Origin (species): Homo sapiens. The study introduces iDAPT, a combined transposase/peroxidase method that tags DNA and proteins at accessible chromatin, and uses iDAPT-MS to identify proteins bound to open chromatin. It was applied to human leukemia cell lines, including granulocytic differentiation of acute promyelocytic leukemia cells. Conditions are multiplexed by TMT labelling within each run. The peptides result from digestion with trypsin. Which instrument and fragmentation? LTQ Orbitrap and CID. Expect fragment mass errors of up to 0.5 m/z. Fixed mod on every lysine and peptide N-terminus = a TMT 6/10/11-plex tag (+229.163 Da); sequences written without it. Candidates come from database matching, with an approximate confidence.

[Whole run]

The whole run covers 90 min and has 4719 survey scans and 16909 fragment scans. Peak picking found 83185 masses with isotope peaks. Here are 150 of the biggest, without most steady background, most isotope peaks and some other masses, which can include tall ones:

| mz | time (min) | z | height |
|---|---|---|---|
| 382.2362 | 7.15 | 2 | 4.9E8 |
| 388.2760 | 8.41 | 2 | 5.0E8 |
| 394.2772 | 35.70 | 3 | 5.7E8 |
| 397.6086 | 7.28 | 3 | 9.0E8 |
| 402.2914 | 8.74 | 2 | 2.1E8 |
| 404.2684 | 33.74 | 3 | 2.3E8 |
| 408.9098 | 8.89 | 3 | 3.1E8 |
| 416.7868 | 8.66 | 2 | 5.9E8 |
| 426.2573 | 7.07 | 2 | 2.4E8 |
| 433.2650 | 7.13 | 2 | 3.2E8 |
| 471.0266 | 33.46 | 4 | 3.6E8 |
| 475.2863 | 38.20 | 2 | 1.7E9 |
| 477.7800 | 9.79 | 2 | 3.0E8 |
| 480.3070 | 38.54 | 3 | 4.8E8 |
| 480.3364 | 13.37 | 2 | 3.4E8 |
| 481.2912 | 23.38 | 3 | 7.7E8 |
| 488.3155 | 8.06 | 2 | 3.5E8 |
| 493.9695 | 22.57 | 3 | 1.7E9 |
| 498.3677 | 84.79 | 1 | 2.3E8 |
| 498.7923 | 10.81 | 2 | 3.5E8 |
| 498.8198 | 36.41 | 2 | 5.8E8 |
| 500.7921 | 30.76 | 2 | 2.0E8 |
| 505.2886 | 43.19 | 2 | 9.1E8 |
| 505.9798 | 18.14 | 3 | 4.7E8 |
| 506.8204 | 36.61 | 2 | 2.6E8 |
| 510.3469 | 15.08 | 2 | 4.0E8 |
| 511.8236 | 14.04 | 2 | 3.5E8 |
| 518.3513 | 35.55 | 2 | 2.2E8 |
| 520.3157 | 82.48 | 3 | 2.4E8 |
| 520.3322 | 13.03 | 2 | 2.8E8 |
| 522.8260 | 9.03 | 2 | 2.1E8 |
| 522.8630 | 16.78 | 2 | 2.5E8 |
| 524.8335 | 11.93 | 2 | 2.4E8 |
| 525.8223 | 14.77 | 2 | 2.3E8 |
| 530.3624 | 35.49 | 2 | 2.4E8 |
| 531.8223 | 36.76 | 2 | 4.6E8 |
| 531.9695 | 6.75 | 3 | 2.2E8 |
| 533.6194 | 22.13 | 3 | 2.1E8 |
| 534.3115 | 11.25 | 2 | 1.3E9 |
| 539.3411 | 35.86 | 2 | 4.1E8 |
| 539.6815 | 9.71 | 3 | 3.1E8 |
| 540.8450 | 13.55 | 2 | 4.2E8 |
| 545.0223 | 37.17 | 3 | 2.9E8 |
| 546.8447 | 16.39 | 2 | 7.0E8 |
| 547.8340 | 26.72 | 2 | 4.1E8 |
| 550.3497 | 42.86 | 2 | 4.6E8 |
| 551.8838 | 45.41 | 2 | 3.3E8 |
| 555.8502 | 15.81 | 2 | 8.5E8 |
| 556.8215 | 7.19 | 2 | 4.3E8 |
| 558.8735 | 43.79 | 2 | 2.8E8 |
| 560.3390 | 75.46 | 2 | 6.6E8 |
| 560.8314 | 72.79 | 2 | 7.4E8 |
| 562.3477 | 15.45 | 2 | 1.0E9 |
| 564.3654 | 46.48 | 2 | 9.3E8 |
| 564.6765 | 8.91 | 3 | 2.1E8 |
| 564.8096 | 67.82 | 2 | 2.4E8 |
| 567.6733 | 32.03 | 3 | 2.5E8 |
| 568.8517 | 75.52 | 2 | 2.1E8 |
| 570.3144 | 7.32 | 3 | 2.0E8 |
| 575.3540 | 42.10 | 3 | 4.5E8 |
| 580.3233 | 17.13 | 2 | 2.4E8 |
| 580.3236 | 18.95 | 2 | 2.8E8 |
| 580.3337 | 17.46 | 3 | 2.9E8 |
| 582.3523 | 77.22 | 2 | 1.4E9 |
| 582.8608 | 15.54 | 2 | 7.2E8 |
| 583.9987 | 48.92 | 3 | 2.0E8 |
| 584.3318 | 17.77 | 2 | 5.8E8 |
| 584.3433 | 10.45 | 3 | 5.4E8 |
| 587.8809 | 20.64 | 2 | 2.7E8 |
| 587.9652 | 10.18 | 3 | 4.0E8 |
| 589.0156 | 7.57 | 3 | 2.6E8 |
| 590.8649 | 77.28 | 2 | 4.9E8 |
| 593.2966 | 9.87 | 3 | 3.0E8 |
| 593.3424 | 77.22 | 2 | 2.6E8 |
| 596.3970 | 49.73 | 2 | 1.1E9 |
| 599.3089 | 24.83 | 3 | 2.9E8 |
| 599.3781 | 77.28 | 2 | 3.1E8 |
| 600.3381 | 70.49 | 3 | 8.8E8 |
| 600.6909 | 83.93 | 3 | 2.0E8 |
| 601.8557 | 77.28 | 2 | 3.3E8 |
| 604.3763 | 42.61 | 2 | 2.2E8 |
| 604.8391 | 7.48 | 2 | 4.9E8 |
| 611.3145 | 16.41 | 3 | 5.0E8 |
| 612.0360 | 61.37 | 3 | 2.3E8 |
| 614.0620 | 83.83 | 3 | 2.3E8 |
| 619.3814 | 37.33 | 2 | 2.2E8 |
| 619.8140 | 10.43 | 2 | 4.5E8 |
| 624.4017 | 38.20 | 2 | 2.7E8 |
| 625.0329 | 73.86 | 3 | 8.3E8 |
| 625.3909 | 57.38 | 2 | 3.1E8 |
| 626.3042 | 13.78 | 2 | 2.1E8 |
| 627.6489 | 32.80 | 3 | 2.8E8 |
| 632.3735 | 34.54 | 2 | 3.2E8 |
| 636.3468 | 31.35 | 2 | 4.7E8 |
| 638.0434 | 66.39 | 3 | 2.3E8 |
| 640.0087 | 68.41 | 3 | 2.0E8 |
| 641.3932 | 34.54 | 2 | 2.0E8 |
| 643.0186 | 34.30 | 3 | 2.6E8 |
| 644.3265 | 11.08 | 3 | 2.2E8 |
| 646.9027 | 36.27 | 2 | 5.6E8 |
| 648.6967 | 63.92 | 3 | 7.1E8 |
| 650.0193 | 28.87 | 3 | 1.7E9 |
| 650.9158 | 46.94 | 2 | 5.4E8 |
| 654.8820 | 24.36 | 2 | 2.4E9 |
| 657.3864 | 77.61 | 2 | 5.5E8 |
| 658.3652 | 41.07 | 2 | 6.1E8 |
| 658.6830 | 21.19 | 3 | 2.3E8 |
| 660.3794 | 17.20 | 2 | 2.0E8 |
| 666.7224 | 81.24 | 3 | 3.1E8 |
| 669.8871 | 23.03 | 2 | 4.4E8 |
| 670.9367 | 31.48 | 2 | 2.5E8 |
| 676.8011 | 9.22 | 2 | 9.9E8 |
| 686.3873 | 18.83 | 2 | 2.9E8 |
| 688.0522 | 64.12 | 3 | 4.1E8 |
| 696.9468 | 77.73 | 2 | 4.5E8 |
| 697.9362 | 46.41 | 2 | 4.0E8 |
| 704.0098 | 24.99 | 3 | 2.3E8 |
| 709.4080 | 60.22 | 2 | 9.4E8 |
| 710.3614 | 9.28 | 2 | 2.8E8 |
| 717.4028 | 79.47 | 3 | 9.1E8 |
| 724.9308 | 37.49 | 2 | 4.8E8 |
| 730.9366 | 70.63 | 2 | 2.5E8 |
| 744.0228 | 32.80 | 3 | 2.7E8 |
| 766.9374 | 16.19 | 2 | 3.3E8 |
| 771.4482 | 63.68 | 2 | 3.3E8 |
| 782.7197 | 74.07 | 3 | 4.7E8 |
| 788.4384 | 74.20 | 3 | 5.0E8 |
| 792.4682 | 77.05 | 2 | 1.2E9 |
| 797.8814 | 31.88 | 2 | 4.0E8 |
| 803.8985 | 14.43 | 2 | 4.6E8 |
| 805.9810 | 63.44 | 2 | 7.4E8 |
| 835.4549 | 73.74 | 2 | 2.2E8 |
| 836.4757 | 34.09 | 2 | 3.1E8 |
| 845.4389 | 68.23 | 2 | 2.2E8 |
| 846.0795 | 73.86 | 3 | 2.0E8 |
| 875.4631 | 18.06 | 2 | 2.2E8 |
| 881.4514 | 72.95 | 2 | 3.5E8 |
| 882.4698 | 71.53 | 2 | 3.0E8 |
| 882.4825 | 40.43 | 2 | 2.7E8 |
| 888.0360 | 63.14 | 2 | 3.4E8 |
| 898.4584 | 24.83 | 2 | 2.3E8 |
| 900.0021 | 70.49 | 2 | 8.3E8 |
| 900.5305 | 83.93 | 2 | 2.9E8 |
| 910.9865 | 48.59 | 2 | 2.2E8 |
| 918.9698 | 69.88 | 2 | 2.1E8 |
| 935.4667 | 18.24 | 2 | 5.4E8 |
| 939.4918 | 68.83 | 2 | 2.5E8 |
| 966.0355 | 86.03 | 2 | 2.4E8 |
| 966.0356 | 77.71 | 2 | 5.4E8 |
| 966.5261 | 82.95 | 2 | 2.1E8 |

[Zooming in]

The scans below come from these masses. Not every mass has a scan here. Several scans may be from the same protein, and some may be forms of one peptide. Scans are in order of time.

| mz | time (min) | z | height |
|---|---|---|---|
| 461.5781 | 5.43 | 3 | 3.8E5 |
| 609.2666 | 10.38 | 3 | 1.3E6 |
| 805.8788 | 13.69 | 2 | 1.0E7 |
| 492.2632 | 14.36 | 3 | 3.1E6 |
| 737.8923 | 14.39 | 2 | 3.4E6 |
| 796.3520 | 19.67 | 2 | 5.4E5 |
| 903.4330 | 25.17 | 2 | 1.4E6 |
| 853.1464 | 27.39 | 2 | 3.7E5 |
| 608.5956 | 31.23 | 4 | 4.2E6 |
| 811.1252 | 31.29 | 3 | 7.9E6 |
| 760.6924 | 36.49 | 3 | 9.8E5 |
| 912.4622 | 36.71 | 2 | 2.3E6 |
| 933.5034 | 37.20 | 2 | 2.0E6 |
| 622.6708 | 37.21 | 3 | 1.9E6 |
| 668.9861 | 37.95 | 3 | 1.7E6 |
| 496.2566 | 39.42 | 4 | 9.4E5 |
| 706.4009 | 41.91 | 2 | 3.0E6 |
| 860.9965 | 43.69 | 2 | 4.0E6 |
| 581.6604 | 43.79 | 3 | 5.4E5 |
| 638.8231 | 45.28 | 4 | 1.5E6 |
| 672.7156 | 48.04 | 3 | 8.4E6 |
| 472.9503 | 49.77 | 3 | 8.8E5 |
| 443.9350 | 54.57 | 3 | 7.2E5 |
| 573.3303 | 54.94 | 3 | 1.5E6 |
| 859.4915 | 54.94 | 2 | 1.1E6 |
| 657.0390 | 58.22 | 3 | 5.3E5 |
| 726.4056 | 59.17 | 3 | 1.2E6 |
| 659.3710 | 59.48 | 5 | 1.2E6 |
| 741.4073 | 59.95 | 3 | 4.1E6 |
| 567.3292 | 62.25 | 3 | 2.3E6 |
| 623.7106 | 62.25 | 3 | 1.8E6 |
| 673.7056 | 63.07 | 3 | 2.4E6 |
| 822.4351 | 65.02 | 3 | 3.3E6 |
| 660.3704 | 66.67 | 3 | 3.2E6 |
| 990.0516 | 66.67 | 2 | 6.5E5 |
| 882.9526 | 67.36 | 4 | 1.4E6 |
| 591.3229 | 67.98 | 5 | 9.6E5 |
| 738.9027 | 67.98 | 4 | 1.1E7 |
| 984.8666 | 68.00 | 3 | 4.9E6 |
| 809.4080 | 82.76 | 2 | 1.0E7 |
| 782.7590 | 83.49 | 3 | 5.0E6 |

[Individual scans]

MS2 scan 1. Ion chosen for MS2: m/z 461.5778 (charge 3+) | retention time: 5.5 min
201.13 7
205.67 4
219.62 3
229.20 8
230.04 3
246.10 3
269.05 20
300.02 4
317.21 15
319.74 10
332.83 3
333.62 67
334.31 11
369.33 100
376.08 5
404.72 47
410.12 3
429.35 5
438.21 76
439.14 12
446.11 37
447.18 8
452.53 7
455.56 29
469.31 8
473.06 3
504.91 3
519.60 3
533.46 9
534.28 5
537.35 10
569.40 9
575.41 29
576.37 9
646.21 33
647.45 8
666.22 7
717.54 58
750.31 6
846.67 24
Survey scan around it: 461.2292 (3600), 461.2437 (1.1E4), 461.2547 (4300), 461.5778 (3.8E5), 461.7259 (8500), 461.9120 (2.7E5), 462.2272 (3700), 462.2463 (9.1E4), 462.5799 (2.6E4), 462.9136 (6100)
Best candidate: AHVEAAEEAAR (confident, 99%)
Source protein: E3 ubiquitin-protein ligase TRIM56 (TRIM56, Q9BRZ2)
Ions assigned: 219.62 b(2)²⁺ | 229.20 y(2)-NH3 | 246.10 y(2) | 269.05 b(3)²⁺ | 317.21 y(3) | 333.62 b(4)²⁺ | 369.33 b(5)²⁺ | 404.72 b(6)²⁺ | 438.21 b(2) | 439.14 b(2) 13C | 446.11 y(4) | 447.18 y(4) 13C | 455.56 precursor-H2O³⁺ | 469.31 b(7)²⁺ | 537.35 b(3) | 569.40 b(9)²⁺ | 575.41 y(5) | 576.37 y(5) 13C | 646.21 y(6) | 666.22 b(4) | 717.54 y(7)

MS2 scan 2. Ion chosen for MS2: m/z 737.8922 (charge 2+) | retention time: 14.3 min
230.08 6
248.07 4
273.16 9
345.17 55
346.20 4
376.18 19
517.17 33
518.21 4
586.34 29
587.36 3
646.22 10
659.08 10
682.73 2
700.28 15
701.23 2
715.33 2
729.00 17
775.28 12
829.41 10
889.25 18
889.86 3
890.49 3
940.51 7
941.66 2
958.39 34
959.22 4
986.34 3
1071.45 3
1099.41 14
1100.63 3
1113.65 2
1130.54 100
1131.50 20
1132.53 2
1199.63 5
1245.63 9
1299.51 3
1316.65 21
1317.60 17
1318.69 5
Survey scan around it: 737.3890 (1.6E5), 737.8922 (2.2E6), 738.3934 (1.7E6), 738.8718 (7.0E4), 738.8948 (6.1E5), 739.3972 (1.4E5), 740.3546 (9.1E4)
Best candidate: N(deam)GDEENPLK (confident, 99%)
Source protein: RNA-binding protein 5 (RBM5, P52756)
Ions assigned: 345.17 b(1) | 376.18 y(1) | 517.17 b(3) | 518.21 b(3) 13C | 586.34 y(3) | 587.36 y(3) 13C | 646.22 b(4) | 700.28 y(4) | 701.23 y(4) 13C | 729.00 precursor-H2O²⁺ | 775.28 b(5) | 829.41 y(5) | 889.25 b(6) | 940.51 y(6)-H2O | 941.66 y(6)-H2O 13C | 958.39 y(6) | 959.22 y(6) 13C | 986.34 b(7) | 1071.45 a(8) | 1099.41 b(8) | 1130.54 y(8) | 1131.50 y(8) 13C

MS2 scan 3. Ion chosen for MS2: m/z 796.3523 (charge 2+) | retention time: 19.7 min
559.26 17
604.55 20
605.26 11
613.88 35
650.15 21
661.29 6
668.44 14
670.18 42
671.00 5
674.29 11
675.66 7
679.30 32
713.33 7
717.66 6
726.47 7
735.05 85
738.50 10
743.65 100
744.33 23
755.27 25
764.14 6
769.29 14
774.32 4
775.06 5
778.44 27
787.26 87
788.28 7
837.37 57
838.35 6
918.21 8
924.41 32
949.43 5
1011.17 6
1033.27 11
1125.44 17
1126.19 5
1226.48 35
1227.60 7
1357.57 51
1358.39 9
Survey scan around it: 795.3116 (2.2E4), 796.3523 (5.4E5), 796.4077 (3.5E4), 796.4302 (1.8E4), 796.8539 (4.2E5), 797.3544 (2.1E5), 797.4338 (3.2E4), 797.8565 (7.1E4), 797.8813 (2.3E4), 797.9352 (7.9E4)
Best candidate: DTLDYSSNTMES (confident, 99%)
Source protein: Cysteine--tRNA ligase, cytoplasmic (CARS1, P49589)
Ions assigned: 559.26 b(3) | 650.15 y(6)-H2O | 674.29 b(4) | 755.27 y(7) | 787.26 precursor-H2O²⁺ | 837.37 b(5) | 838.35 b(5) 13C | 918.21 y(8) | 924.41 b(6) | 1033.27 y(9) | 1125.44 b(8) | 1226.48 b(9) | 1227.60 b(9) 13C | 1357.57 b(10) | 1358.39 b(10) 13C

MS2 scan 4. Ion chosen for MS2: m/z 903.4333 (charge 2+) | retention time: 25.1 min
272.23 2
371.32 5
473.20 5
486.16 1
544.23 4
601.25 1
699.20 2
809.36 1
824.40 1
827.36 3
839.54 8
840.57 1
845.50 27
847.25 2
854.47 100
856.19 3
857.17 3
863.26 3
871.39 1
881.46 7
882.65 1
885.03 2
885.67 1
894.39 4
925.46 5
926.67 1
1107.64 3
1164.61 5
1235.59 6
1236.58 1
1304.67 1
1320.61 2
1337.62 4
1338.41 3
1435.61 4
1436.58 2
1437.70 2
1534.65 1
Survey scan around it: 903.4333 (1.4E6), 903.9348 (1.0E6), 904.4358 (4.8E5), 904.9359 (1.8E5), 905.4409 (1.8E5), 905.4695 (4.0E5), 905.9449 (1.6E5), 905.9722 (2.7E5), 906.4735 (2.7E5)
Best candidate: SSS(ph)AGPEGPQLDVPR (leaning, 70%); alternatively SS(ph)SAGPEGPQLDVPR (doubtful, 15%); alternatively S(ph)SSAGPEGPQLDVPR (doubtful, 10%)
Source protein: Protein CBFA2T3 (CBFA2T3, O75081)
Ions assigned (best match): 272.23 y(2) | 371.32 y(3) | 473.20 b(3)-H3PO4 | 544.23 b(4)-H3PO4 | 601.25 b(5)-H3PO4 | 827.36 b(7)-H3PO4 | 854.47 precursor-H3PO4²⁺ | 881.46 y(8) | 882.65 y(8) 13C | 894.39 precursor-H2O²⁺ | 925.46 b(7) | 1107.64 y(10) | 1164.61 y(11) | 1235.59 y(12) | 1236.58 y(12) 13C | 1304.67 y(13)-H3PO4 | 1320.61 b(11) | 1337.62 b(12)-H3PO4 | 1435.61 b(12) | 1534.65 b(13)

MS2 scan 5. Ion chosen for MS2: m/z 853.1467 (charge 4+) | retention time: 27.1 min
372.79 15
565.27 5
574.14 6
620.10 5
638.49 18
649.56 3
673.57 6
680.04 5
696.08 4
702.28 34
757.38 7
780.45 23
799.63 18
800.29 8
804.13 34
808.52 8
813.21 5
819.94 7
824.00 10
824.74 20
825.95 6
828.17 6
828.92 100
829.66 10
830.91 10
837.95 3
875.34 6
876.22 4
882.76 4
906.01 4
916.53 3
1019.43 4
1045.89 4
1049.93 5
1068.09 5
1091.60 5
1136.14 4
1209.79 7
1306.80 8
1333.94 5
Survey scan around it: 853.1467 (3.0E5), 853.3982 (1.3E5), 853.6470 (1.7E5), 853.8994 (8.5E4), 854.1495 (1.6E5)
Best candidate: none found

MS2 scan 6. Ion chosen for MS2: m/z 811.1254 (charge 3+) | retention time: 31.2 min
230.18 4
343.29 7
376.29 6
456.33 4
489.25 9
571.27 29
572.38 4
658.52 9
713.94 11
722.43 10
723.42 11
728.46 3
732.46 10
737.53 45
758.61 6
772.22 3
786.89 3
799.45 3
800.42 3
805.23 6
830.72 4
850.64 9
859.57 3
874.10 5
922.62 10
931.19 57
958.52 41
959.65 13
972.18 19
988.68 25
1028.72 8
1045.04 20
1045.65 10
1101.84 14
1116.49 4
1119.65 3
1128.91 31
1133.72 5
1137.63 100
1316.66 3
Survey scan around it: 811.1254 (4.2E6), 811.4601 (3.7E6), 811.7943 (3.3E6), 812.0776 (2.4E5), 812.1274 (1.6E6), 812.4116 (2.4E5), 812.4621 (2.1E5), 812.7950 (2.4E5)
Best candidate: IIDNSSEQKPENELK (confident, 99%)
Source protein: Probable JmjC domain-containing histone demethylation protein 2C (JMJD1C, Q15652)
Ions assigned: 343.29 b(1) | 376.29 y(1) | 456.33 b(2) | 489.25 y(2) | 571.27 b(3) | 572.38 b(3) 13C | 658.52 y(7)²⁺ | 722.43 y(8)²⁺ | 728.46 b(9)-H2O²⁺ | 732.46 y(4) | 737.53 b(9)²⁺ | 786.89 y(9)²⁺ | 805.23 precursor-H2O³⁺ | 830.72 y(10)²⁺ | 850.64 b(11)²⁺ | 859.57 b(6) | 874.10 y(11)²⁺ | 931.19 y(12)²⁺ | 958.52 y(6) | 959.65 y(6) 13C | 972.18 b(13)²⁺ | 988.68 y(13)²⁺ | 1028.72 b(14)²⁺ | 1045.04 y(14)²⁺ | 1116.49 b(8)

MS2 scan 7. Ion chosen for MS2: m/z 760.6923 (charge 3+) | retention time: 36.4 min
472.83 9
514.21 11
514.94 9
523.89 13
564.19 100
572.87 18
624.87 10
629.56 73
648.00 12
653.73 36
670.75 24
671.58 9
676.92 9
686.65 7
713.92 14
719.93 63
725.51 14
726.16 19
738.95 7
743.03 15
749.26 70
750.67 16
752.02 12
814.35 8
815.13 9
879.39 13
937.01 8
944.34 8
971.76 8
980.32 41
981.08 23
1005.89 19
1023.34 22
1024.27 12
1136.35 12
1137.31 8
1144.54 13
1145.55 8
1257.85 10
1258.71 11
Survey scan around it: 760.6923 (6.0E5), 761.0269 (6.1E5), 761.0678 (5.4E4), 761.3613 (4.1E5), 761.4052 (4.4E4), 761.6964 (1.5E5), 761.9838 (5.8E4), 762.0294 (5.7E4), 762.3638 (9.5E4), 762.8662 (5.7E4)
Best candidate: QASEDALTVINQQEDSSES (tentative, 60%)
Source protein: Protein CBFA2T3 (CBFA2T3, O75081), if the peptide is right
Ions assigned: 472.83 b(7)²⁺ | 572.87 b(9)²⁺ | 629.56 b(10)²⁺ | 686.65 b(11)²⁺ | 750.67 b(12)²⁺ | 814.35 b(13)²⁺ or b(6)-NH3 | 879.39 b(14)²⁺ | 944.34 b(7) | 980.32 b(16)²⁺ | 1023.34 y(9) | 1024.27 y(9) 13C | 1136.35 y(10) | 1137.31 y(10) 13C | 1144.54 b(9) | 1145.55 b(9) 13C

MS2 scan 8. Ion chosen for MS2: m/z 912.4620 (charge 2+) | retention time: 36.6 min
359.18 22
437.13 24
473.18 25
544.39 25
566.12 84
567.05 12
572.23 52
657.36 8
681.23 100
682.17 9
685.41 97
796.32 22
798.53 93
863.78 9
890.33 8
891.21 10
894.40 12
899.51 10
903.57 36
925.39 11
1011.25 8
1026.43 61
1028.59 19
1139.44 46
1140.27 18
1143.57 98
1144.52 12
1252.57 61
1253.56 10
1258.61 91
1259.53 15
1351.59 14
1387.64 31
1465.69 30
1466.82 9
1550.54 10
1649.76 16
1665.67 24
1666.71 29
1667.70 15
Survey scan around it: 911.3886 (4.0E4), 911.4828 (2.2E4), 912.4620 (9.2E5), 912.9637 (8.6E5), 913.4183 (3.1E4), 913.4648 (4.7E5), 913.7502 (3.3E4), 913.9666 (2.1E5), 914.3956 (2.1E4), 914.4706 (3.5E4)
Best candidate: ENVLITEDDEYVR (confident, 99%)
Source protein: Mitochondrial cardiolipin hydrolase (PLD6, Q8N2A8)
Ions assigned: 359.18 b(1) | 437.13 y(3) | 473.18 b(2) | 544.39 a(3) | 566.12 y(4) | 567.05 y(4) 13C | 572.23 b(3) | 657.36 a(4) | 681.23 y(5) | 682.17 y(5) 13C | 685.41 b(4) | 796.32 y(6) | 798.53 b(5) | 899.51 b(6) | 903.57 precursor-H2O²⁺ | 925.39 y(7) | 1026.43 y(8) | 1028.59 b(7) | 1139.44 y(9) | 1140.27 y(9) 13C | 1143.57 b(8) | 1144.52 b(8) 13C | 1252.57 y(10) | 1253.56 y(10) 13C | 1258.61 b(9) | 1259.53 b(9) 13C | 1351.59 y(11) | 1387.64 b(10) | 1465.69 y(12) | 1466.82 y(12) 13C | 1649.76 b(12)

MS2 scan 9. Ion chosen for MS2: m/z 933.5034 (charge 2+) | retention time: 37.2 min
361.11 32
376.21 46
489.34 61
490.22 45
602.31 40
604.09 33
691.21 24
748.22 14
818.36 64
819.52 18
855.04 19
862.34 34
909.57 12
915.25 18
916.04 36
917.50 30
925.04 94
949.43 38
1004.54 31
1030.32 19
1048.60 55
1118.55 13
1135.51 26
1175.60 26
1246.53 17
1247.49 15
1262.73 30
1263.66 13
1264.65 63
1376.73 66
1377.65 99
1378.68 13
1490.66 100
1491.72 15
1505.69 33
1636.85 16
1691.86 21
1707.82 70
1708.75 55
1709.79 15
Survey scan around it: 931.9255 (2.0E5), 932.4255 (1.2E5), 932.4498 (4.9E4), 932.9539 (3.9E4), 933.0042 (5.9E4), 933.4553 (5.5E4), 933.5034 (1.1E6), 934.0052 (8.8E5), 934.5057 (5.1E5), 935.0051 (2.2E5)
Best candidate: MENSGNSVSEIIK (confident, 99%)
Source protein: Probable JmjC domain-containing histone demethylation protein 2C (JMJD1C, Q15652)
Ions assigned: 361.11 b(1) | 376.21 y(1) | 489.34 y(2) | 602.31 y(3) | 604.09 b(3) | 691.21 b(4) | 748.22 b(5) | 818.36 y(5) | 819.52 y(5) 13C | 862.34 b(6) | 917.50 y(6) | 949.43 b(7) | 1004.54 y(7) | 1030.32 b(8)-H2O | 1118.55 y(8) | 1135.51 b(9) | 1175.60 y(9) | 1246.53 b(10)-H2O | 1262.73 y(10) | 1263.66 y(10) 13C | 1376.73 y(11) | 1377.65 b(11) | 1378.68 b(11) 13C | 1490.66 b(12) | 1491.72 b(12) 13C | 1505.69 y(12)

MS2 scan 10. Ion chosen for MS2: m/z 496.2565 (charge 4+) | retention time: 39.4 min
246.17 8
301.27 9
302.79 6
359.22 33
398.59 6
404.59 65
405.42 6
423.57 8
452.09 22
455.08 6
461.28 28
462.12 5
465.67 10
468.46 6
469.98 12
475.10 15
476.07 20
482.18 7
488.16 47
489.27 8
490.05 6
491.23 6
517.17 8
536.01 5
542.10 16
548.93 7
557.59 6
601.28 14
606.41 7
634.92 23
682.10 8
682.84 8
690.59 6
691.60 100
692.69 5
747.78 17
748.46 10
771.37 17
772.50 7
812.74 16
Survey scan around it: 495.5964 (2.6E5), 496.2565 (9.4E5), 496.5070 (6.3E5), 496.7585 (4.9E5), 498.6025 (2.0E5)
Best candidate: DHMAQHFN(deam)GLLEIAR (fairly confident, 95%)
Source protein: Transportin-3 (TNPO3, Q9Y5L0)
Ions assigned: 246.17 y(2) | 301.27 y(5)²⁺ | 359.22 y(3) | 404.59 b(8)³⁺ | 423.57 b(9)³⁺ | 461.28 b(10)³⁺ | 475.10 b(6)²⁺ | 482.18 b(2) | 488.16 y(4) | 489.27 y(4) 13C | 517.17 y(9)²⁺ | 542.10 b(12)³⁺ | 548.93 b(7)²⁺ | 601.28 y(5) | 606.41 b(8)²⁺ | 634.92 b(9)²⁺ | 691.60 b(10)²⁺ | 747.78 b(11)²⁺ | 771.37 y(7) | 772.50 y(7) 13C | 812.74 b(12)²⁺

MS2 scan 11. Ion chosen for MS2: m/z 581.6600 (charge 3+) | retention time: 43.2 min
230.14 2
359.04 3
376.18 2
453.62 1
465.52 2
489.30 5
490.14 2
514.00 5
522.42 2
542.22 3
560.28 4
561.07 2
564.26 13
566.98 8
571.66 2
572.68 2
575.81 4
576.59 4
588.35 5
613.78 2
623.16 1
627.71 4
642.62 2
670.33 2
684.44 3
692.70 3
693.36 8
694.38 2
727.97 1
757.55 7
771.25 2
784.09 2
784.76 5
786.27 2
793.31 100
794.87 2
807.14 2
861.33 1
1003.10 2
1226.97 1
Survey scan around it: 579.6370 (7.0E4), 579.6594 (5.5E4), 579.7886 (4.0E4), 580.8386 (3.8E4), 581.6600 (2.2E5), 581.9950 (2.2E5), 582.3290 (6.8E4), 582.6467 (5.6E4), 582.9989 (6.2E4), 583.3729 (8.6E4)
Best candidate: ETYLGPNEVLK with a sodium ion in place of a proton (+21.982 Da); the site is not settled (fairly confident, 90%)
Source protein: Protein TASOR (TASOR, Q9UK61)
Ions assigned: 359.04 b(1) | 376.18 y(1) | 489.30 y(2) | 490.14 y(2) 13C | 575.81 precursor-H2O³⁺ | 588.35 y(3) | 627.71 b(9)²⁺ | 693.36 y(10)²⁺ | 793.31 b(5)

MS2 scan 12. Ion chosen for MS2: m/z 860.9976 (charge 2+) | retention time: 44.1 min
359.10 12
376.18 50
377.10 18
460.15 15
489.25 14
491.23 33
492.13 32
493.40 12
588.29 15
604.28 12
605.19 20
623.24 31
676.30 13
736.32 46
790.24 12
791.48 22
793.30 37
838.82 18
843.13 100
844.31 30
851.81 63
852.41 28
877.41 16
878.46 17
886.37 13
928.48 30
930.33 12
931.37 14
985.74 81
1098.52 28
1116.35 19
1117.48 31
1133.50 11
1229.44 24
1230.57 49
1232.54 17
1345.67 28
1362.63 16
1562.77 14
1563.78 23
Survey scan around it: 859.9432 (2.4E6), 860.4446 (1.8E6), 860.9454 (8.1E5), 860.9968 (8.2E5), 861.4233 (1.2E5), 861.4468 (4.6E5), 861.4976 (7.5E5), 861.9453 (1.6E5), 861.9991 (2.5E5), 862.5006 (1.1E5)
Against scan 11, the neutral mass is about 21.98 Da lighter. Shared peaks include that scan's b(1), b(5), y(1), y(2) and y(3).
Best candidate: ETYLGPNEVLK (confident, 99%)
Source protein: Protein TASOR (TASOR, Q9UK61)
Ions assigned: 359.10 b(1) | 376.18 y(1) | 377.10 y(1) 13C | 460.15 b(2) | 489.25 y(2) | 493.40 y(7)²⁺ | 588.29 y(3) | 605.19 b(3)-H2O | 623.24 b(3) | 736.32 b(4) | 793.30 b(5) | 851.81 precursor-H2O²⁺ | 928.48 y(6) | 985.74 y(7) | 1098.52 y(8) | 1133.50 b(8) | 1232.54 b(9) | 1345.67 b(10) | 1362.63 y(10)

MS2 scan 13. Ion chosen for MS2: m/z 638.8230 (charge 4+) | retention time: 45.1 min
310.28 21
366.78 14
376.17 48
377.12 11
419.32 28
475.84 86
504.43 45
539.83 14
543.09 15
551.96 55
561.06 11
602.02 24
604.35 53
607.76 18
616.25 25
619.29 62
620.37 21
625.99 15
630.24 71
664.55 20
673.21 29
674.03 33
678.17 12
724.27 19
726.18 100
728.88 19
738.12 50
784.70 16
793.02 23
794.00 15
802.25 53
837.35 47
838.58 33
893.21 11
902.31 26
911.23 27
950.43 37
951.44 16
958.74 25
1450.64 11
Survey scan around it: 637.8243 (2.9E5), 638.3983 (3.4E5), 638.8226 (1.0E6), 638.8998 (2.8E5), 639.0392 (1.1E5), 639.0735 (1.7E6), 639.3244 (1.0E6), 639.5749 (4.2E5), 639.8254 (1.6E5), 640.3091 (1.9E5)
Best candidate: DSEYLLQENEPDGTLDQK (confident, 99%)
Source protein: ATP-dependent DNA/RNA helicase DHX36 (DHX36, Q9H2U1)
Ions assigned: 310.28 y(3)²⁺ | 366.78 y(4)²⁺ | 376.17 y(1) | 377.12 y(1) 13C | 419.32 b(5)²⁺ | 475.84 b(6)²⁺ | 504.43 y(2) | 539.83 b(7)²⁺ | 551.96 y(8)²⁺ | 604.35 b(8)²⁺ | 607.76 y(9)-NH3²⁺ or y(9)-H2O²⁺ | 616.25 y(9)²⁺ | 619.29 y(3) | 620.37 y(3) 13C | 673.21 y(10)²⁺ | 724.27 b(4) | 726.18 b(10)²⁺ | 728.88 y(11)-H2O²⁺ | 738.12 y(11)²⁺ | 793.02 y(12)-H2O²⁺ | 802.25 y(12)²⁺ | 837.35 b(5) | 902.31 b(14)-H2O²⁺ or b(14)-NH3²⁺ | 911.23 b(14)²⁺ | 950.43 b(6) | 951.44 b(6) 13C | 1450.64 b(10)

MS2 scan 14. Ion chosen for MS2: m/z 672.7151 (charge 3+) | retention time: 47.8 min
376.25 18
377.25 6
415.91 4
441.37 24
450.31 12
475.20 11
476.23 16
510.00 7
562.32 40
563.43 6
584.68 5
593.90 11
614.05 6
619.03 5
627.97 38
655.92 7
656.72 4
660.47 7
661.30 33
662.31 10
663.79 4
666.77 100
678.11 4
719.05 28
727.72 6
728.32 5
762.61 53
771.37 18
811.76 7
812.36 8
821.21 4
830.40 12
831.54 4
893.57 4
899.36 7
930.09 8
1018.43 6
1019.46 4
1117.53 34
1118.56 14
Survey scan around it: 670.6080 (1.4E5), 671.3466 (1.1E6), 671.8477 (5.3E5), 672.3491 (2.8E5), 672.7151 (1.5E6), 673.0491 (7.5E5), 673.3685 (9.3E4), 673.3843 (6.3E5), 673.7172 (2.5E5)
Best candidate: FVPQEMGVHTVSVK (confident, 99%)
Source protein: Filamin-B (FLNB, O75369)
Ions assigned: 376.25 y(1) | 450.31 y(6)²⁺ | 475.20 y(2) | 476.23 b(2) | 562.32 y(3) | 563.43 y(3) 13C | 593.90 y(9)²⁺ | 627.97 b(9)²⁺ | 661.30 y(4) | 662.31 y(4) 13C | 666.77 precursor-H2O³⁺ | 719.05 b(11)-H2O²⁺ | 728.32 b(11)²⁺ | 762.61 y(5) or b(12)-H2O²⁺ | 771.37 b(12)²⁺ or y(12)²⁺ | 830.40 b(5) | 831.54 b(5) 13C | 899.36 y(6) | 1018.43 b(7) | 1019.46 b(7) 13C | 1117.53 b(8) | 1118.56 b(8) 13C

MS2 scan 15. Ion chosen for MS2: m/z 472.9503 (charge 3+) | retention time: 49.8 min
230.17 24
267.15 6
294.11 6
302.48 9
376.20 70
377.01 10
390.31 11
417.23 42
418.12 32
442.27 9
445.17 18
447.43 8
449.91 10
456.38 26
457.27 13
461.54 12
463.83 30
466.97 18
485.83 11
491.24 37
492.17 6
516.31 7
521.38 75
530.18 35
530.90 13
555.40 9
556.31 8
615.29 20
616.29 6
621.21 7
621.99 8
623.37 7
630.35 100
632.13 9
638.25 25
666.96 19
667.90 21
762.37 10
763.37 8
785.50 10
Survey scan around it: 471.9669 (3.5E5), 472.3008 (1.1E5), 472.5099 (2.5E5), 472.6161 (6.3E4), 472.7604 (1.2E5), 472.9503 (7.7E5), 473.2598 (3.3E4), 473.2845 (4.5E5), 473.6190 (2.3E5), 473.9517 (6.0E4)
Best candidate: RFVFFDK (confident, 99%)
Source protein: Vacuolar protein sorting-associated protein 11 homolog (VPS11, Q9H270)
Ions assigned: 267.15 b(2)²⁺ | 376.20 y(1) | 377.01 y(1) 13C | 390.31 b(4)²⁺ | 463.83 b(5)²⁺ | 466.97 precursor-H2O³⁺ | 491.24 y(2) | 492.17 y(2) 13C | 521.38 b(6)²⁺ | 615.29 b(3)-NH3 | 616.29 b(3)-NH3 13C | 621.21 y(3)-NH3 | 638.25 y(3) | 785.50 y(4)

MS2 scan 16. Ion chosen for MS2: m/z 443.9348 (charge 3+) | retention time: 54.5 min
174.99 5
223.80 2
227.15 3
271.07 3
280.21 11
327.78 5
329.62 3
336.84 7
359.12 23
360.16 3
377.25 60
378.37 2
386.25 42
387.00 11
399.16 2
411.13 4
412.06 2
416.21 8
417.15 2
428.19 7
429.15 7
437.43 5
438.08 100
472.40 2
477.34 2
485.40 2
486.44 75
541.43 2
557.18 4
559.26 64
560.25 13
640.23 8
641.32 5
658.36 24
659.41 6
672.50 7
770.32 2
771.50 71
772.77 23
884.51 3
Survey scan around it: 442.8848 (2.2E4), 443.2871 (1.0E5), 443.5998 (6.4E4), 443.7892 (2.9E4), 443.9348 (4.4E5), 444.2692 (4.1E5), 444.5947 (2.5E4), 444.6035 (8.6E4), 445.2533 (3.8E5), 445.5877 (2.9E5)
Best candidate: LDVTILSPSR (confident, 99%)
Source protein: Filamin-B (FLNB, O75369)
Ions assigned: 174.99 y(1) | 223.80 y(4)²⁺ | 280.21 y(5)²⁺ | 327.78 y(6)-H2O²⁺ | 336.84 y(6)²⁺ | 359.12 y(3) | 360.16 y(3) 13C | 377.25 b(5)-H2O²⁺ | 386.25 b(5)²⁺ | 387.00 y(7)²⁺ | 429.15 y(4)-NH3 | 438.08 precursor-H2O³⁺ | 486.44 b(7)²⁺ | 557.18 b(3) | 559.26 y(5) | 560.25 y(5) 13C | 640.23 b(4)-H2O | 658.36 b(4) | 659.41 b(4) 13C | 672.50 y(6) | 771.50 b(5) | 884.51 b(6)

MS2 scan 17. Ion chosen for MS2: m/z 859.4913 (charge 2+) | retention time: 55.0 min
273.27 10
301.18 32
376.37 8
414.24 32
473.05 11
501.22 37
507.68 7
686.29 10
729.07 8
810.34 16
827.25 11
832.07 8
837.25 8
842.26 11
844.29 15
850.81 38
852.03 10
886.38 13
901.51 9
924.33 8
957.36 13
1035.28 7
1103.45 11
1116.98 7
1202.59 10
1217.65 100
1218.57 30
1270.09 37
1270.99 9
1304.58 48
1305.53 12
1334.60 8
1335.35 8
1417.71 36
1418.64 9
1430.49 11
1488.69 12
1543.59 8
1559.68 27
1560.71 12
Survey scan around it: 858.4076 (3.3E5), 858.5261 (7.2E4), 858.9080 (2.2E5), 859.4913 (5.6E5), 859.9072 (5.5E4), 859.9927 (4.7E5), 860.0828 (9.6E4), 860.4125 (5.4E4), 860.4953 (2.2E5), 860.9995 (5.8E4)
Best candidate: ALSPYASLAVNNIR (confident, 99%)
Source protein: RNA-binding protein 5 (RBM5, P52756)
Ions assigned: 301.18 b(1) | 414.24 b(2) | 501.22 b(3) | 686.29 y(6) | 850.81 precursor-H2O²⁺ | 886.38 y(8) | 901.51 b(7)-H2O | 957.36 y(9) | 1103.45 b(9) or y(10)-NH3 | 1202.59 b(10) | 1217.65 y(11) | 1218.57 y(11) 13C | 1304.58 y(12) | 1305.53 y(12) 13C | 1417.71 y(13) | 1418.64 y(13) 13C

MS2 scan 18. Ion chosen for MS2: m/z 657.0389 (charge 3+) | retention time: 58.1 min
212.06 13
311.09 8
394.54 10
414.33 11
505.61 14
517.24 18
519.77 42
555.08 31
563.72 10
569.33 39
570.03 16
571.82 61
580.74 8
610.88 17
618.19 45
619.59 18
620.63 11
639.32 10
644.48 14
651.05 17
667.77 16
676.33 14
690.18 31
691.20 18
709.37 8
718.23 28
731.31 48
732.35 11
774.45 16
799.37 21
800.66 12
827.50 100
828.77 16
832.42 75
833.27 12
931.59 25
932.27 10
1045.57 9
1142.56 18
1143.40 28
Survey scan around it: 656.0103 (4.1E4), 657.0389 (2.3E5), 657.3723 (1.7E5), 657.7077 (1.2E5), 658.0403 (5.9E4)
Best candidate: FLAEHPNVTLTISAAR (confident, 99%)
Source protein: DNA dC->dU-editing enzyme APOBEC-3D (APOBEC3D, Q96AK3) (or a close relative)
Ions assigned: 414.33 b(5)²⁺ | 517.24 y(5) | 519.77 b(7)²⁺ | 569.33 b(8)²⁺ | 571.82 y(11)²⁺ | 610.88 b(9)-H2O²⁺ | 618.19 y(6) | 619.59 b(9)²⁺ | 651.05 precursor-H2O³⁺ | 667.77 b(10)-NH3²⁺ or b(10)-H2O²⁺ | 676.33 b(10)²⁺ | 690.18 b(4) | 731.31 y(7) | 732.35 y(7) 13C | 774.45 b(12)-H2O²⁺ | 799.37 a(5) | 832.42 y(8) | 833.27 y(8) 13C | 931.59 y(9) | 1045.57 y(10) | 1142.56 y(11)

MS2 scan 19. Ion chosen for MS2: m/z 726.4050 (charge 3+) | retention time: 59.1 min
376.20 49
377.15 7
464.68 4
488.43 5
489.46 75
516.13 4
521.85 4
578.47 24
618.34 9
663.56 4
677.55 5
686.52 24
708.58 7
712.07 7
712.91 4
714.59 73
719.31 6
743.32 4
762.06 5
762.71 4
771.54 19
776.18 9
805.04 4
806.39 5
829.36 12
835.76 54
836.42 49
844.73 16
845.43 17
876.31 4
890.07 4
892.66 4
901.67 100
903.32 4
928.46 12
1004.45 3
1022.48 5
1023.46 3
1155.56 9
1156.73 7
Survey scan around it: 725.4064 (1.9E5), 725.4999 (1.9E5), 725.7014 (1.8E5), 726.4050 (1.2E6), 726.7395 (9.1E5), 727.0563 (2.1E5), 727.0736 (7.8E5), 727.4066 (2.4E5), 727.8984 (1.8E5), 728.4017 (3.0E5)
Best candidate: DLNASVVNIDTSTEIK (confident, 99%)
Source protein: tRNA (32-2'-O)-methyltransferase regulator THADA (THADA, Q6YHU6)
Ions assigned: 376.20 y(1) | 377.15 y(1) 13C | 489.46 y(2) | 521.85 b(8)²⁺ | 578.47 b(9)²⁺ | 618.34 y(3) | 686.52 b(11)²⁺ | 719.31 y(4) | 771.54 b(13)-H2O²⁺ | 806.39 y(5) | 829.36 b(6) | 835.76 b(14)-H2O²⁺ | 844.73 b(14)²⁺ | 901.67 b(15)²⁺ | 928.46 b(7) | 1004.45 y(7)-H2O | 1022.48 y(7) | 1023.46 y(7) 13C | 1155.56 b(9) | 1156.73 b(9) 13C

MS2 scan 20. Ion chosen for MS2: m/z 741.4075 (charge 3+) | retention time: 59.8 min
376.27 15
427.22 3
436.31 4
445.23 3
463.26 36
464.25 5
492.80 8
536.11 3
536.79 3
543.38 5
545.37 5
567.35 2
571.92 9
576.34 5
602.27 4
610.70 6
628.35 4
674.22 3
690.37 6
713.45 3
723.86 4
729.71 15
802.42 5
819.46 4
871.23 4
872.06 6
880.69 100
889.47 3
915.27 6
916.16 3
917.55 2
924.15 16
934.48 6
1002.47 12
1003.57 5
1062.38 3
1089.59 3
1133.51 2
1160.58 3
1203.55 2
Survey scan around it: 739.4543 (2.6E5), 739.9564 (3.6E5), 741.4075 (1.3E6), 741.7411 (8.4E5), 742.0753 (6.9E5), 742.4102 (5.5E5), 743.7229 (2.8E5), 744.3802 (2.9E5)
Best candidate: SLIMQSISAQDENLSK (confident, 99%)
Source protein: N-alpha-acetyltransferase 25, NatB auxiliary subunit (NAA25, Q14CX7)
Ions assigned: 376.27 y(1) | 463.26 y(2) | 464.25 y(2) 13C | 492.80 b(7)-H2O²⁺ | 543.38 b(3) | 545.37 b(8)²⁺ | 567.35 y(8)²⁺ | 571.92 b(9)-H2O²⁺ | 576.34 y(3) | 610.70 y(9)²⁺ | 690.37 y(4) | 819.46 y(5) | 880.69 b(14)²⁺ | 889.47 b(6) | 924.15 b(15)²⁺ | 934.48 y(6) | 1002.47 b(7) | 1003.57 b(7) 13C | 1062.38 y(7) | 1089.59 b(8) | 1133.51 y(8) | 1160.58 b(9) | 1203.55 y(9)-NH3

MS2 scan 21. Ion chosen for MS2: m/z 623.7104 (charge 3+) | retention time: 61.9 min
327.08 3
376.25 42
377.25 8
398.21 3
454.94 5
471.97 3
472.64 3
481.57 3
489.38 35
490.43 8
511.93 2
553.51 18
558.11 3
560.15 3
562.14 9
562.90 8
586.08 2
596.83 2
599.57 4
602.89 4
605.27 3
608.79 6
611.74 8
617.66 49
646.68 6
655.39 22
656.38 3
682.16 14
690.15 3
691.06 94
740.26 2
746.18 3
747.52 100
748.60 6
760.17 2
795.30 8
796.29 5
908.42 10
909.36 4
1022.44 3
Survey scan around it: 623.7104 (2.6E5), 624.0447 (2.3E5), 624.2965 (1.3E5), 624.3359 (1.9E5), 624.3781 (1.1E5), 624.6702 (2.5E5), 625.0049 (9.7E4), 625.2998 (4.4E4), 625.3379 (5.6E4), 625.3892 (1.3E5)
Best candidate: PQNLLINTEGAIK (confident, 99%)
Source protein: Cyclin-dependent kinase 2 (CDK2, P24941)
Ions assigned: 327.08 b(1) | 376.25 y(1) | 377.25 y(1) 13C | 489.38 y(2) | 490.43 y(2) 13C | 553.51 b(8)-H2O²⁺ | 560.15 y(3) | 562.14 b(8)²⁺ | 655.39 b(10)²⁺ | 682.16 b(4) | 691.06 b(11)²⁺ | 746.18 y(5) | 747.52 b(12)²⁺ | 795.30 b(5) | 908.42 b(6) | 909.36 b(6) 13C | 1022.44 b(7)

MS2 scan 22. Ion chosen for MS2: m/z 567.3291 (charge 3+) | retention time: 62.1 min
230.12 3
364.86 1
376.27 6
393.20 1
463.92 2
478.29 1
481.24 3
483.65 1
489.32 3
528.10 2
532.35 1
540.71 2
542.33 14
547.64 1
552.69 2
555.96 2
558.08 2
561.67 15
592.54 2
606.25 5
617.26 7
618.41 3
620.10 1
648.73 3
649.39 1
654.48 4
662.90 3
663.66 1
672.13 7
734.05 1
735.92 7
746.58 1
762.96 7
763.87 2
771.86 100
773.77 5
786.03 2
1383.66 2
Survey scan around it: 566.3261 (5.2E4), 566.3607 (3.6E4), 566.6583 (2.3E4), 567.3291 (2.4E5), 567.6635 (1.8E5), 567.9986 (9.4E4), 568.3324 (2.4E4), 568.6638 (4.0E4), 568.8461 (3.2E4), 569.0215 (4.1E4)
Best candidate: YLNNVVEQLK with a sodium ion in place of a proton (+21.982 Da); the site is not settled (fairly confident, 90%)
Source protein: Mitotic spindle assembly checkpoint protein MAD2A (MAD2L1, Q13257)
Ions assigned: 376.27 y(1) | 489.32 y(2) | 542.33 b(7)²⁺ | 561.67 precursor-H2O³⁺ | 606.25 b(8)²⁺ | 617.26 y(3) | 618.41 y(3) 13C | 662.90 b(9)²⁺

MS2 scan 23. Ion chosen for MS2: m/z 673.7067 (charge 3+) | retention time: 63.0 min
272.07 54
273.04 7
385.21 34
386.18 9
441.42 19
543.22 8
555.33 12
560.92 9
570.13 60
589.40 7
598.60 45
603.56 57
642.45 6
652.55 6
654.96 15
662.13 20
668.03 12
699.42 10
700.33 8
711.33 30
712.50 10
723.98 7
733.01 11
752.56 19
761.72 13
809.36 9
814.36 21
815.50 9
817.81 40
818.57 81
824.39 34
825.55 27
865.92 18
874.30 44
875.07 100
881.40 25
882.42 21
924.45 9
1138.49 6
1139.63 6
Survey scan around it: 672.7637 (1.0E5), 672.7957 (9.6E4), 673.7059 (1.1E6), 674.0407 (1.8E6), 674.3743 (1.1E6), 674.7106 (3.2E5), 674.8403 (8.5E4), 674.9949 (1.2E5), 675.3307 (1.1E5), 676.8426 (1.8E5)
Best candidate: EPSPALGPNLDGSGLLPR (confident, 99%)
Source protein: E3 ubiquitin-protein ligase TRIM56 (TRIM56, Q9BRZ2)
Ions assigned: 272.07 y(2) | 385.21 y(3) | 386.18 y(3) 13C | 441.42 b(7)²⁺ | 543.22 b(3) | 555.33 y(5) | 560.92 y(11)-H2O²⁺ | 570.13 y(11)²⁺ | 589.40 y(12)-H2O²⁺ | 598.60 y(12)²⁺ | 603.56 b(10)²⁺ | 642.45 y(6) | 654.96 y(13)²⁺ | 668.03 precursor-H2O³⁺ | 699.42 y(7) | 711.33 b(5) | 712.50 b(5) 13C | 723.98 b(13)-H2O²⁺ | 733.01 b(13)²⁺ | 752.56 b(14)-H2O²⁺ | 761.72 b(14)²⁺ | 809.36 b(15)-H2O²⁺ or b(15)-NH3²⁺ | 814.36 y(8) | 815.50 y(8) 13C | 817.81 b(15)²⁺ | 824.39 b(6) | 865.92 b(16)-H2O²⁺ or b(16)-NH3²⁺ | 874.30 b(16)²⁺ | 881.40 b(7) | 1138.49 y(11)

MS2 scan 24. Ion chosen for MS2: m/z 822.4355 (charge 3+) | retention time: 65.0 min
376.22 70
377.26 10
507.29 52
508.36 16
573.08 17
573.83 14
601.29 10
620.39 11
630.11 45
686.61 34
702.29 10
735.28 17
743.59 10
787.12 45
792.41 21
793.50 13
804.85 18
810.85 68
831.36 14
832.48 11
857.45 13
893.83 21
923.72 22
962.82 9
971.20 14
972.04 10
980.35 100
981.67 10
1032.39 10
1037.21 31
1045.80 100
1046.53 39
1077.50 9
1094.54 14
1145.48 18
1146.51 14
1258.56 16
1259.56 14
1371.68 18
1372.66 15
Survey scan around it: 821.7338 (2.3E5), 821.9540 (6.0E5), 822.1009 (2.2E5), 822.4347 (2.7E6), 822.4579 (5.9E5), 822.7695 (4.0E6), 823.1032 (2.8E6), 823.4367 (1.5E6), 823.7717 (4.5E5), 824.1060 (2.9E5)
Best candidate: GNEATEGSGLLLNSTGDLMK (confident, 99%)
Source protein: Zinc finger FYVE domain-containing protein 9 (ZFYVE9, O95405)
Ions assigned: 376.22 y(1) | 377.26 y(1) 13C | 507.29 y(2) | 508.36 y(2) 13C | 601.29 b(4) | 620.39 y(3) | 630.11 b(11)²⁺ | 686.61 b(12)²⁺ | 702.29 b(5) | 735.28 y(4) | 743.59 b(13)²⁺ | 787.12 b(14)²⁺ | 792.41 y(5) | 793.50 y(5) 13C | 831.36 b(6) | 923.72 b(17)²⁺ | 971.20 b(18)-H2O²⁺ | 980.35 y(7) or b(18)²⁺ | 1032.39 b(9) | 1045.80 b(19)²⁺ | 1077.50 y(8)-NH3 | 1094.54 y(8) | 1145.48 b(10) | 1146.51 b(10) 13C | 1258.56 b(11) | 1259.56 b(11) 13C | 1371.68 b(12) | 1372.66 b(12) 13C

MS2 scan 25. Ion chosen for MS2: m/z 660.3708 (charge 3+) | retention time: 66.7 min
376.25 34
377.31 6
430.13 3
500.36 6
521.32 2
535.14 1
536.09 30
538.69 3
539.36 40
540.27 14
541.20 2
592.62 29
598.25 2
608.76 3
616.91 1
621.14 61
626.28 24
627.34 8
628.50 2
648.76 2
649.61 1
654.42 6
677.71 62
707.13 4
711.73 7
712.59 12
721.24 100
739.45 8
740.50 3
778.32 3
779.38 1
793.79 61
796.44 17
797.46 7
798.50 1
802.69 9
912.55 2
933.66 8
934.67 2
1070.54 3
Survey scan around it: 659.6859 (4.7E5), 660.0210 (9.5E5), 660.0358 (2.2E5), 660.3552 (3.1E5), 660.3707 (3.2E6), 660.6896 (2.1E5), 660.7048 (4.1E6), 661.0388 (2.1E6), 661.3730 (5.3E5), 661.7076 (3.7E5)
Best candidate: EAPASGWAALGLSYK (confident, 99%)
Source protein: Gamma-tubulin complex component 4 (TUBGCP4, Q9UGJ1)
Ions assigned: 376.25 y(1) | 377.31 y(1) 13C | 430.13 b(2) | 500.36 b(8)²⁺ | 521.32 y(2)-H2O | 536.09 b(9)²⁺ | 539.36 y(2) | 540.27 y(2) 13C | 592.62 b(10)²⁺ | 621.14 b(11)²⁺ | 626.28 y(3) | 627.34 y(3) 13C | 654.42 precursor-H2O³⁺ | 677.71 b(12)²⁺ | 721.24 b(13)²⁺ | 739.45 y(4) | 740.50 y(4) 13C | 796.44 y(5) | 797.46 y(5) 13C | 802.69 b(14)²⁺ or y(14)-NH3²⁺ | 1070.54 b(9)

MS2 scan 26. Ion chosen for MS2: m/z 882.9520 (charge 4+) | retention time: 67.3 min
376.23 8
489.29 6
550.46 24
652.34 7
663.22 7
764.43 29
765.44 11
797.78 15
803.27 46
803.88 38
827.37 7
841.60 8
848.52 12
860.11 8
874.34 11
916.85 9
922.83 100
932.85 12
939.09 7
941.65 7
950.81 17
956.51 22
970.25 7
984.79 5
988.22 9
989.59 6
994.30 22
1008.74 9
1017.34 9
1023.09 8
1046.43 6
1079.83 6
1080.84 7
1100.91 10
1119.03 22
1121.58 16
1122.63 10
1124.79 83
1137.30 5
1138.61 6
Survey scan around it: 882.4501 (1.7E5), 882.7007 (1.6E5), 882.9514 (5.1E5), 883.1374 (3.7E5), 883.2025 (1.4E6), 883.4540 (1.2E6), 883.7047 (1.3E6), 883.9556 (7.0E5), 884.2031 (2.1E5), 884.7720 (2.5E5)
Best candidate: no reliable match

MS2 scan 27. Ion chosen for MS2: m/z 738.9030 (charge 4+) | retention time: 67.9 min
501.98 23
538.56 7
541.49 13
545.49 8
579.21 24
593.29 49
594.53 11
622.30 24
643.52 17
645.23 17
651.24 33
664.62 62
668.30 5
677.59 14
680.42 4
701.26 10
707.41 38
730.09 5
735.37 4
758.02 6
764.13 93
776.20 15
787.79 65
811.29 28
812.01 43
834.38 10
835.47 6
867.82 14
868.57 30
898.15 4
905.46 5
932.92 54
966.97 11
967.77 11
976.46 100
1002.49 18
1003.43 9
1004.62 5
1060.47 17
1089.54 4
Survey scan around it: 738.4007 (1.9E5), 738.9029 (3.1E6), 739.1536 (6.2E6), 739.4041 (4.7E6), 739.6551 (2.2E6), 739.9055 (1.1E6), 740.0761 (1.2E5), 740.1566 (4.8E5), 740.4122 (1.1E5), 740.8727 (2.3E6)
Best candidate: SWPGYVRPLPPAAIESPAVAAPAYSR (fairly confident, 90%)
Source protein: Heat shock protein beta-1 (HSPB1, P04792)
Ions assigned: 501.98 y(10)²⁺ | 538.56 b(7)²⁺ | 545.49 y(11)²⁺ | 593.29 y(5) | 643.52 b(9)²⁺ | 664.62 y(6) | 735.37 y(7) | 776.20 b(12)²⁺ | 834.38 y(8) or y(17)²⁺ | 867.82 b(14)²⁺ | 905.46 y(9) | 932.92 b(15)²⁺ | 976.46 b(16)²⁺ | 1002.49 y(10) | 1003.43 y(10) 13C | 1060.47 b(18)²⁺ | 1089.54 y(11)

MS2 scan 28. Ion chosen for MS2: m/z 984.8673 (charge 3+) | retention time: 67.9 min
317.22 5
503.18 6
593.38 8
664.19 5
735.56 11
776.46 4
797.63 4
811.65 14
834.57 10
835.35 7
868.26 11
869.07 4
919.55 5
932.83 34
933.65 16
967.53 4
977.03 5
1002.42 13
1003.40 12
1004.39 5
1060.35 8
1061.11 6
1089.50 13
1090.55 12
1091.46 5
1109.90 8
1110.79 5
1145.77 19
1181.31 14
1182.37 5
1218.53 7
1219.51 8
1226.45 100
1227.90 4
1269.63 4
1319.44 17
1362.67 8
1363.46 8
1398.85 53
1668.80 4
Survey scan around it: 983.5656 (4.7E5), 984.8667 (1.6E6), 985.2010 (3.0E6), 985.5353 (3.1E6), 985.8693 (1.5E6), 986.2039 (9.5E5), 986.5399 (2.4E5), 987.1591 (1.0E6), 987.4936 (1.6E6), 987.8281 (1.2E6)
The same neutral mass as scan 27, at another charge and at about the same time. Shared peaks include scan 27's b(14)²⁺, b(15)²⁺, b(18)²⁺, y(5), y(6), y(7), y(10) and y(11).
Best candidate: SWPGYVRPLPPAAIESPAVAAPAYSR (fairly confident, 90%)
Source protein: Heat shock protein beta-1 (HSPB1, P04792)
Ions assigned: 317.22 b(1) | 503.18 b(2) | 593.38 y(5) | 664.19 y(6) | 735.56 y(7) | 811.65 b(13)²⁺ | 834.57 y(17)²⁺ or y(8) | 868.26 b(14)²⁺ | 919.55 b(6) | 932.83 b(15)²⁺ | 1002.42 y(10) | 1060.35 b(18)²⁺ | 1089.50 y(11) | 1109.90 b(19)²⁺ | 1218.53 y(12)

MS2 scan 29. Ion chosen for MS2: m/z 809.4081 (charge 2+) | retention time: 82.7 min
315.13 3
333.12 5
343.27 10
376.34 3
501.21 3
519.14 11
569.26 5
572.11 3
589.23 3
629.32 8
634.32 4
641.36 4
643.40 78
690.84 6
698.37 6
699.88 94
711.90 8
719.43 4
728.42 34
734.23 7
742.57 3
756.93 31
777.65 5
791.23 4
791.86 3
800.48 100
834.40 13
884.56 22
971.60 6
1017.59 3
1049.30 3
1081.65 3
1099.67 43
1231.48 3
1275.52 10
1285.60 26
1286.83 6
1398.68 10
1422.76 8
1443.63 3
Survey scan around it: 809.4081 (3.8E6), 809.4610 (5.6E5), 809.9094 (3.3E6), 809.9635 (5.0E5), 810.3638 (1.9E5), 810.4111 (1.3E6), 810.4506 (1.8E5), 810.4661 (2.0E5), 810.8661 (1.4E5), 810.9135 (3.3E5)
Best candidate: LPEEWSQWLGGS (confident, 99%)
Source protein: Heat shock protein beta-1 (HSPB1, P04792)
Ions assigned: 333.12 y(4) | 343.27 b(1) | 501.21 y(5)-H2O | 519.14 y(5) | 569.26 b(3) | 629.32 y(6)-H2O | 698.37 b(4) | 734.23 y(7) | 800.48 precursor-H2O²⁺ | 884.56 b(5) | 971.60 b(6) | 1049.30 y(9) | 1081.65 b(7)-H2O | 1099.67 b(7) | 1275.52 y(11) | 1285.60 b(8) | 1398.68 b(9)

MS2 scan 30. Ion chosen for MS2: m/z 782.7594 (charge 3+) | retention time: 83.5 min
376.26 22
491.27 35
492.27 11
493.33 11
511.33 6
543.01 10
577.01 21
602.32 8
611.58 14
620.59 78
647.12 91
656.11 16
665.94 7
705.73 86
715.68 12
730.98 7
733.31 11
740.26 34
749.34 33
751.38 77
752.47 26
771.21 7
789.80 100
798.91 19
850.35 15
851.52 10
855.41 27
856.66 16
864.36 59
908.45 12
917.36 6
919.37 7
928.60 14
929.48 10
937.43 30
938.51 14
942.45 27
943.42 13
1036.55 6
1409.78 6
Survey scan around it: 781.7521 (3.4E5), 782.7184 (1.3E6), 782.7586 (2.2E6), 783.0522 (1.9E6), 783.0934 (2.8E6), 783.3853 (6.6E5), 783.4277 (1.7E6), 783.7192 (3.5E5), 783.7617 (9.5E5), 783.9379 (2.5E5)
Best candidate: YVSYISPLSAVSVMEDK (confident, 99%)
Source protein: Probable JmjC domain-containing histone demethylation protein 2C (JMJD1C, Q15652)
Ions assigned: 376.26 y(1) | 491.27 y(2) | 577.01 b(8)²⁺ | 602.32 y(3)-H2O | 611.58 b(9)-H2O²⁺ | 620.59 b(9)²⁺ | 647.12 b(10)-H2O²⁺ | 656.11 b(10)²⁺ | 705.73 b(11)²⁺ | 733.31 y(4)-H2O | 749.34 b(12)²⁺ | 751.38 y(4) | 752.47 y(4) 13C | 798.91 b(13)²⁺ | 850.35 y(5) | 851.52 y(5) 13C | 855.41 b(5) | 864.36 b(14)²⁺ | 928.60 b(15)²⁺ | 937.43 y(6) | 938.51 y(6) 13C | 942.45 b(6) | 943.42 b(6) 13C | 1036.55 y(7) | 1409.78 b(11)

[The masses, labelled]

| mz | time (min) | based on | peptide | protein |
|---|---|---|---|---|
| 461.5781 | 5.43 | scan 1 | AHVEAAEEAAR | TRIM56 |
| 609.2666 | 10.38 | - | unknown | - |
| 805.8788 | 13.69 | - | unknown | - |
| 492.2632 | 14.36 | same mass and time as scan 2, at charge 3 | N(deam)GDEENPLK | RBM5 |
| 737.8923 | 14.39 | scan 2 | N(deam)GDEENPLK | RBM5 |
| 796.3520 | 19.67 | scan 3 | DTLDYSSNTMES | CARS1 |
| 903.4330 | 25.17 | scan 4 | SSS(ph)AGPEGPQLDVPR (site uncertain) | CBFA2T3 |
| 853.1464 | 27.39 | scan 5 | unknown | - |
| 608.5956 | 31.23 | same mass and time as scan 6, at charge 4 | IIDNSSEQKPENELK | JMJD1C |
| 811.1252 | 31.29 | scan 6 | IIDNSSEQKPENELK | JMJD1C |
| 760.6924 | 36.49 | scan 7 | QASEDALTVINQQEDSSES (uncertain) | CBFA2T3, if the peptide is right |
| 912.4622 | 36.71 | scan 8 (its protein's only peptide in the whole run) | ENVLITEDDEYVR | PLD6 (rests on one peptide) |
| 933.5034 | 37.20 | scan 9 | MENSGNSVSEIIK | JMJD1C |
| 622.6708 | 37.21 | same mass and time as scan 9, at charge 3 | MENSGNSVSEIIK | JMJD1C |
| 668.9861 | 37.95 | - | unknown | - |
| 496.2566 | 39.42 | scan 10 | DHMAQHFN(deam)GLLEIAR | TNPO3 |
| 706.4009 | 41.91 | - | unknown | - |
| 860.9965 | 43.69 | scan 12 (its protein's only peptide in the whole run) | ETYLGPNEVLK | TASOR (rests on one peptide) |
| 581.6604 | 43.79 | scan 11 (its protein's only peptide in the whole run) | ETYLGPNEVLK, carrying a sodium ion in place of a proton (+21.982 Da) at an undetermined site | TASOR (rests on one peptide) |
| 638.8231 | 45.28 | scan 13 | DSEYLLQENEPDGTLDQK | DHX36 |
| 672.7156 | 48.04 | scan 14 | FVPQEMGVHTVSVK | FLNB |
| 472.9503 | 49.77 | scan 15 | RFVFFDK | VPS11 |
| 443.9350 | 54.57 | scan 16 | LDVTILSPSR | FLNB |
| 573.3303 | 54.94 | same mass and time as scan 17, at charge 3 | ALSPYASLAVNNIR | RBM5 |
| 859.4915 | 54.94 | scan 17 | ALSPYASLAVNNIR | RBM5 |
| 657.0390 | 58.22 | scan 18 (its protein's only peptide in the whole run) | FLAEHPNVTLTISAAR | APOBEC3D (or a close relative) (rests on one peptide) |
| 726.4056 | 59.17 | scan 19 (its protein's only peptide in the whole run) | DLNASVVNIDTSTEIK | THADA (rests on one peptide) |
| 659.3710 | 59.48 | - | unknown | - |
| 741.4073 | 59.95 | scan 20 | SLIMQSISAQDENLSK | NAA25 |
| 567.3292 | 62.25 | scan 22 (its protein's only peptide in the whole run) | YLNNVVEQLK with a sodium ion in place of a proton (+21.982 Da) (unlocalised) | MAD2L1 (rests on one peptide) |
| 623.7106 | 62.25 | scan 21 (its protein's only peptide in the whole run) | PQNLLINTEGAIK | CDK2 (rests on one peptide) |
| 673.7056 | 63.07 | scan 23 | EPSPALGPNLDGSGLLPR | TRIM56 |
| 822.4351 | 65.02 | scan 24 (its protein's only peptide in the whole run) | GNEATEGSGLLLNSTGDLMK | ZFYVE9 (rests on one peptide) |
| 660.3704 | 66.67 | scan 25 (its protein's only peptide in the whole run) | EAPASGWAALGLSYK | TUBGCP4 (rests on one peptide) |
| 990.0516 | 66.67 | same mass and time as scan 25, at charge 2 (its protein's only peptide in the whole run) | EAPASGWAALGLSYK | TUBGCP4 (rests on one peptide) |
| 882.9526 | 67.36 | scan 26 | unknown | - |
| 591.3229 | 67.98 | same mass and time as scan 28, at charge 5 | SWPGYVRPLPPAAIESPAVAAPAYSR | HSPB1 |
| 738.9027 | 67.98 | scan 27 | SWPGYVRPLPPAAIESPAVAAPAYSR | HSPB1 |
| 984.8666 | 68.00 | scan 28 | SWPGYVRPLPPAAIESPAVAAPAYSR | HSPB1 |
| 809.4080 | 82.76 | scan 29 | LPEEWSQWLGGS | HSPB1 |
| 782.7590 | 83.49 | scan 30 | YVSYISPLSAVSVMEDK | JMJD1C |

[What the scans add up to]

- Scans 1 and 23: 2 peptides of E3 ubiquitin-protein ligase TRIM56 (TRIM56, Q9BRZ2). These scans cover residues 279-289 and 473-490 of its 755 residues.
- Scans 2 and 17: 2 peptides of RNA-binding protein 5 (RBM5, P52756). These scans cover residues 250-263 and 605-613 of its 815 residues.
- Scans 6, 9 and 30: 3 peptides of Probable JmjC domain-containing histone demethylation protein 2C (JMJD1C, Q15652). These scans cover residues 388-402, 596-612 and 1568-1580 of its 2540 residues.
- Scans 14 and 16: 2 peptides of Filamin-B (FLNB, O75369). These scans cover residues 977-986 and 2157-2170 of its 2602 residues.
- Scans 27, 28 and 29: 2 peptides of Heat shock protein beta-1 (HSPB1, P04792). These scans cover residues 38-75 of its 205 residues.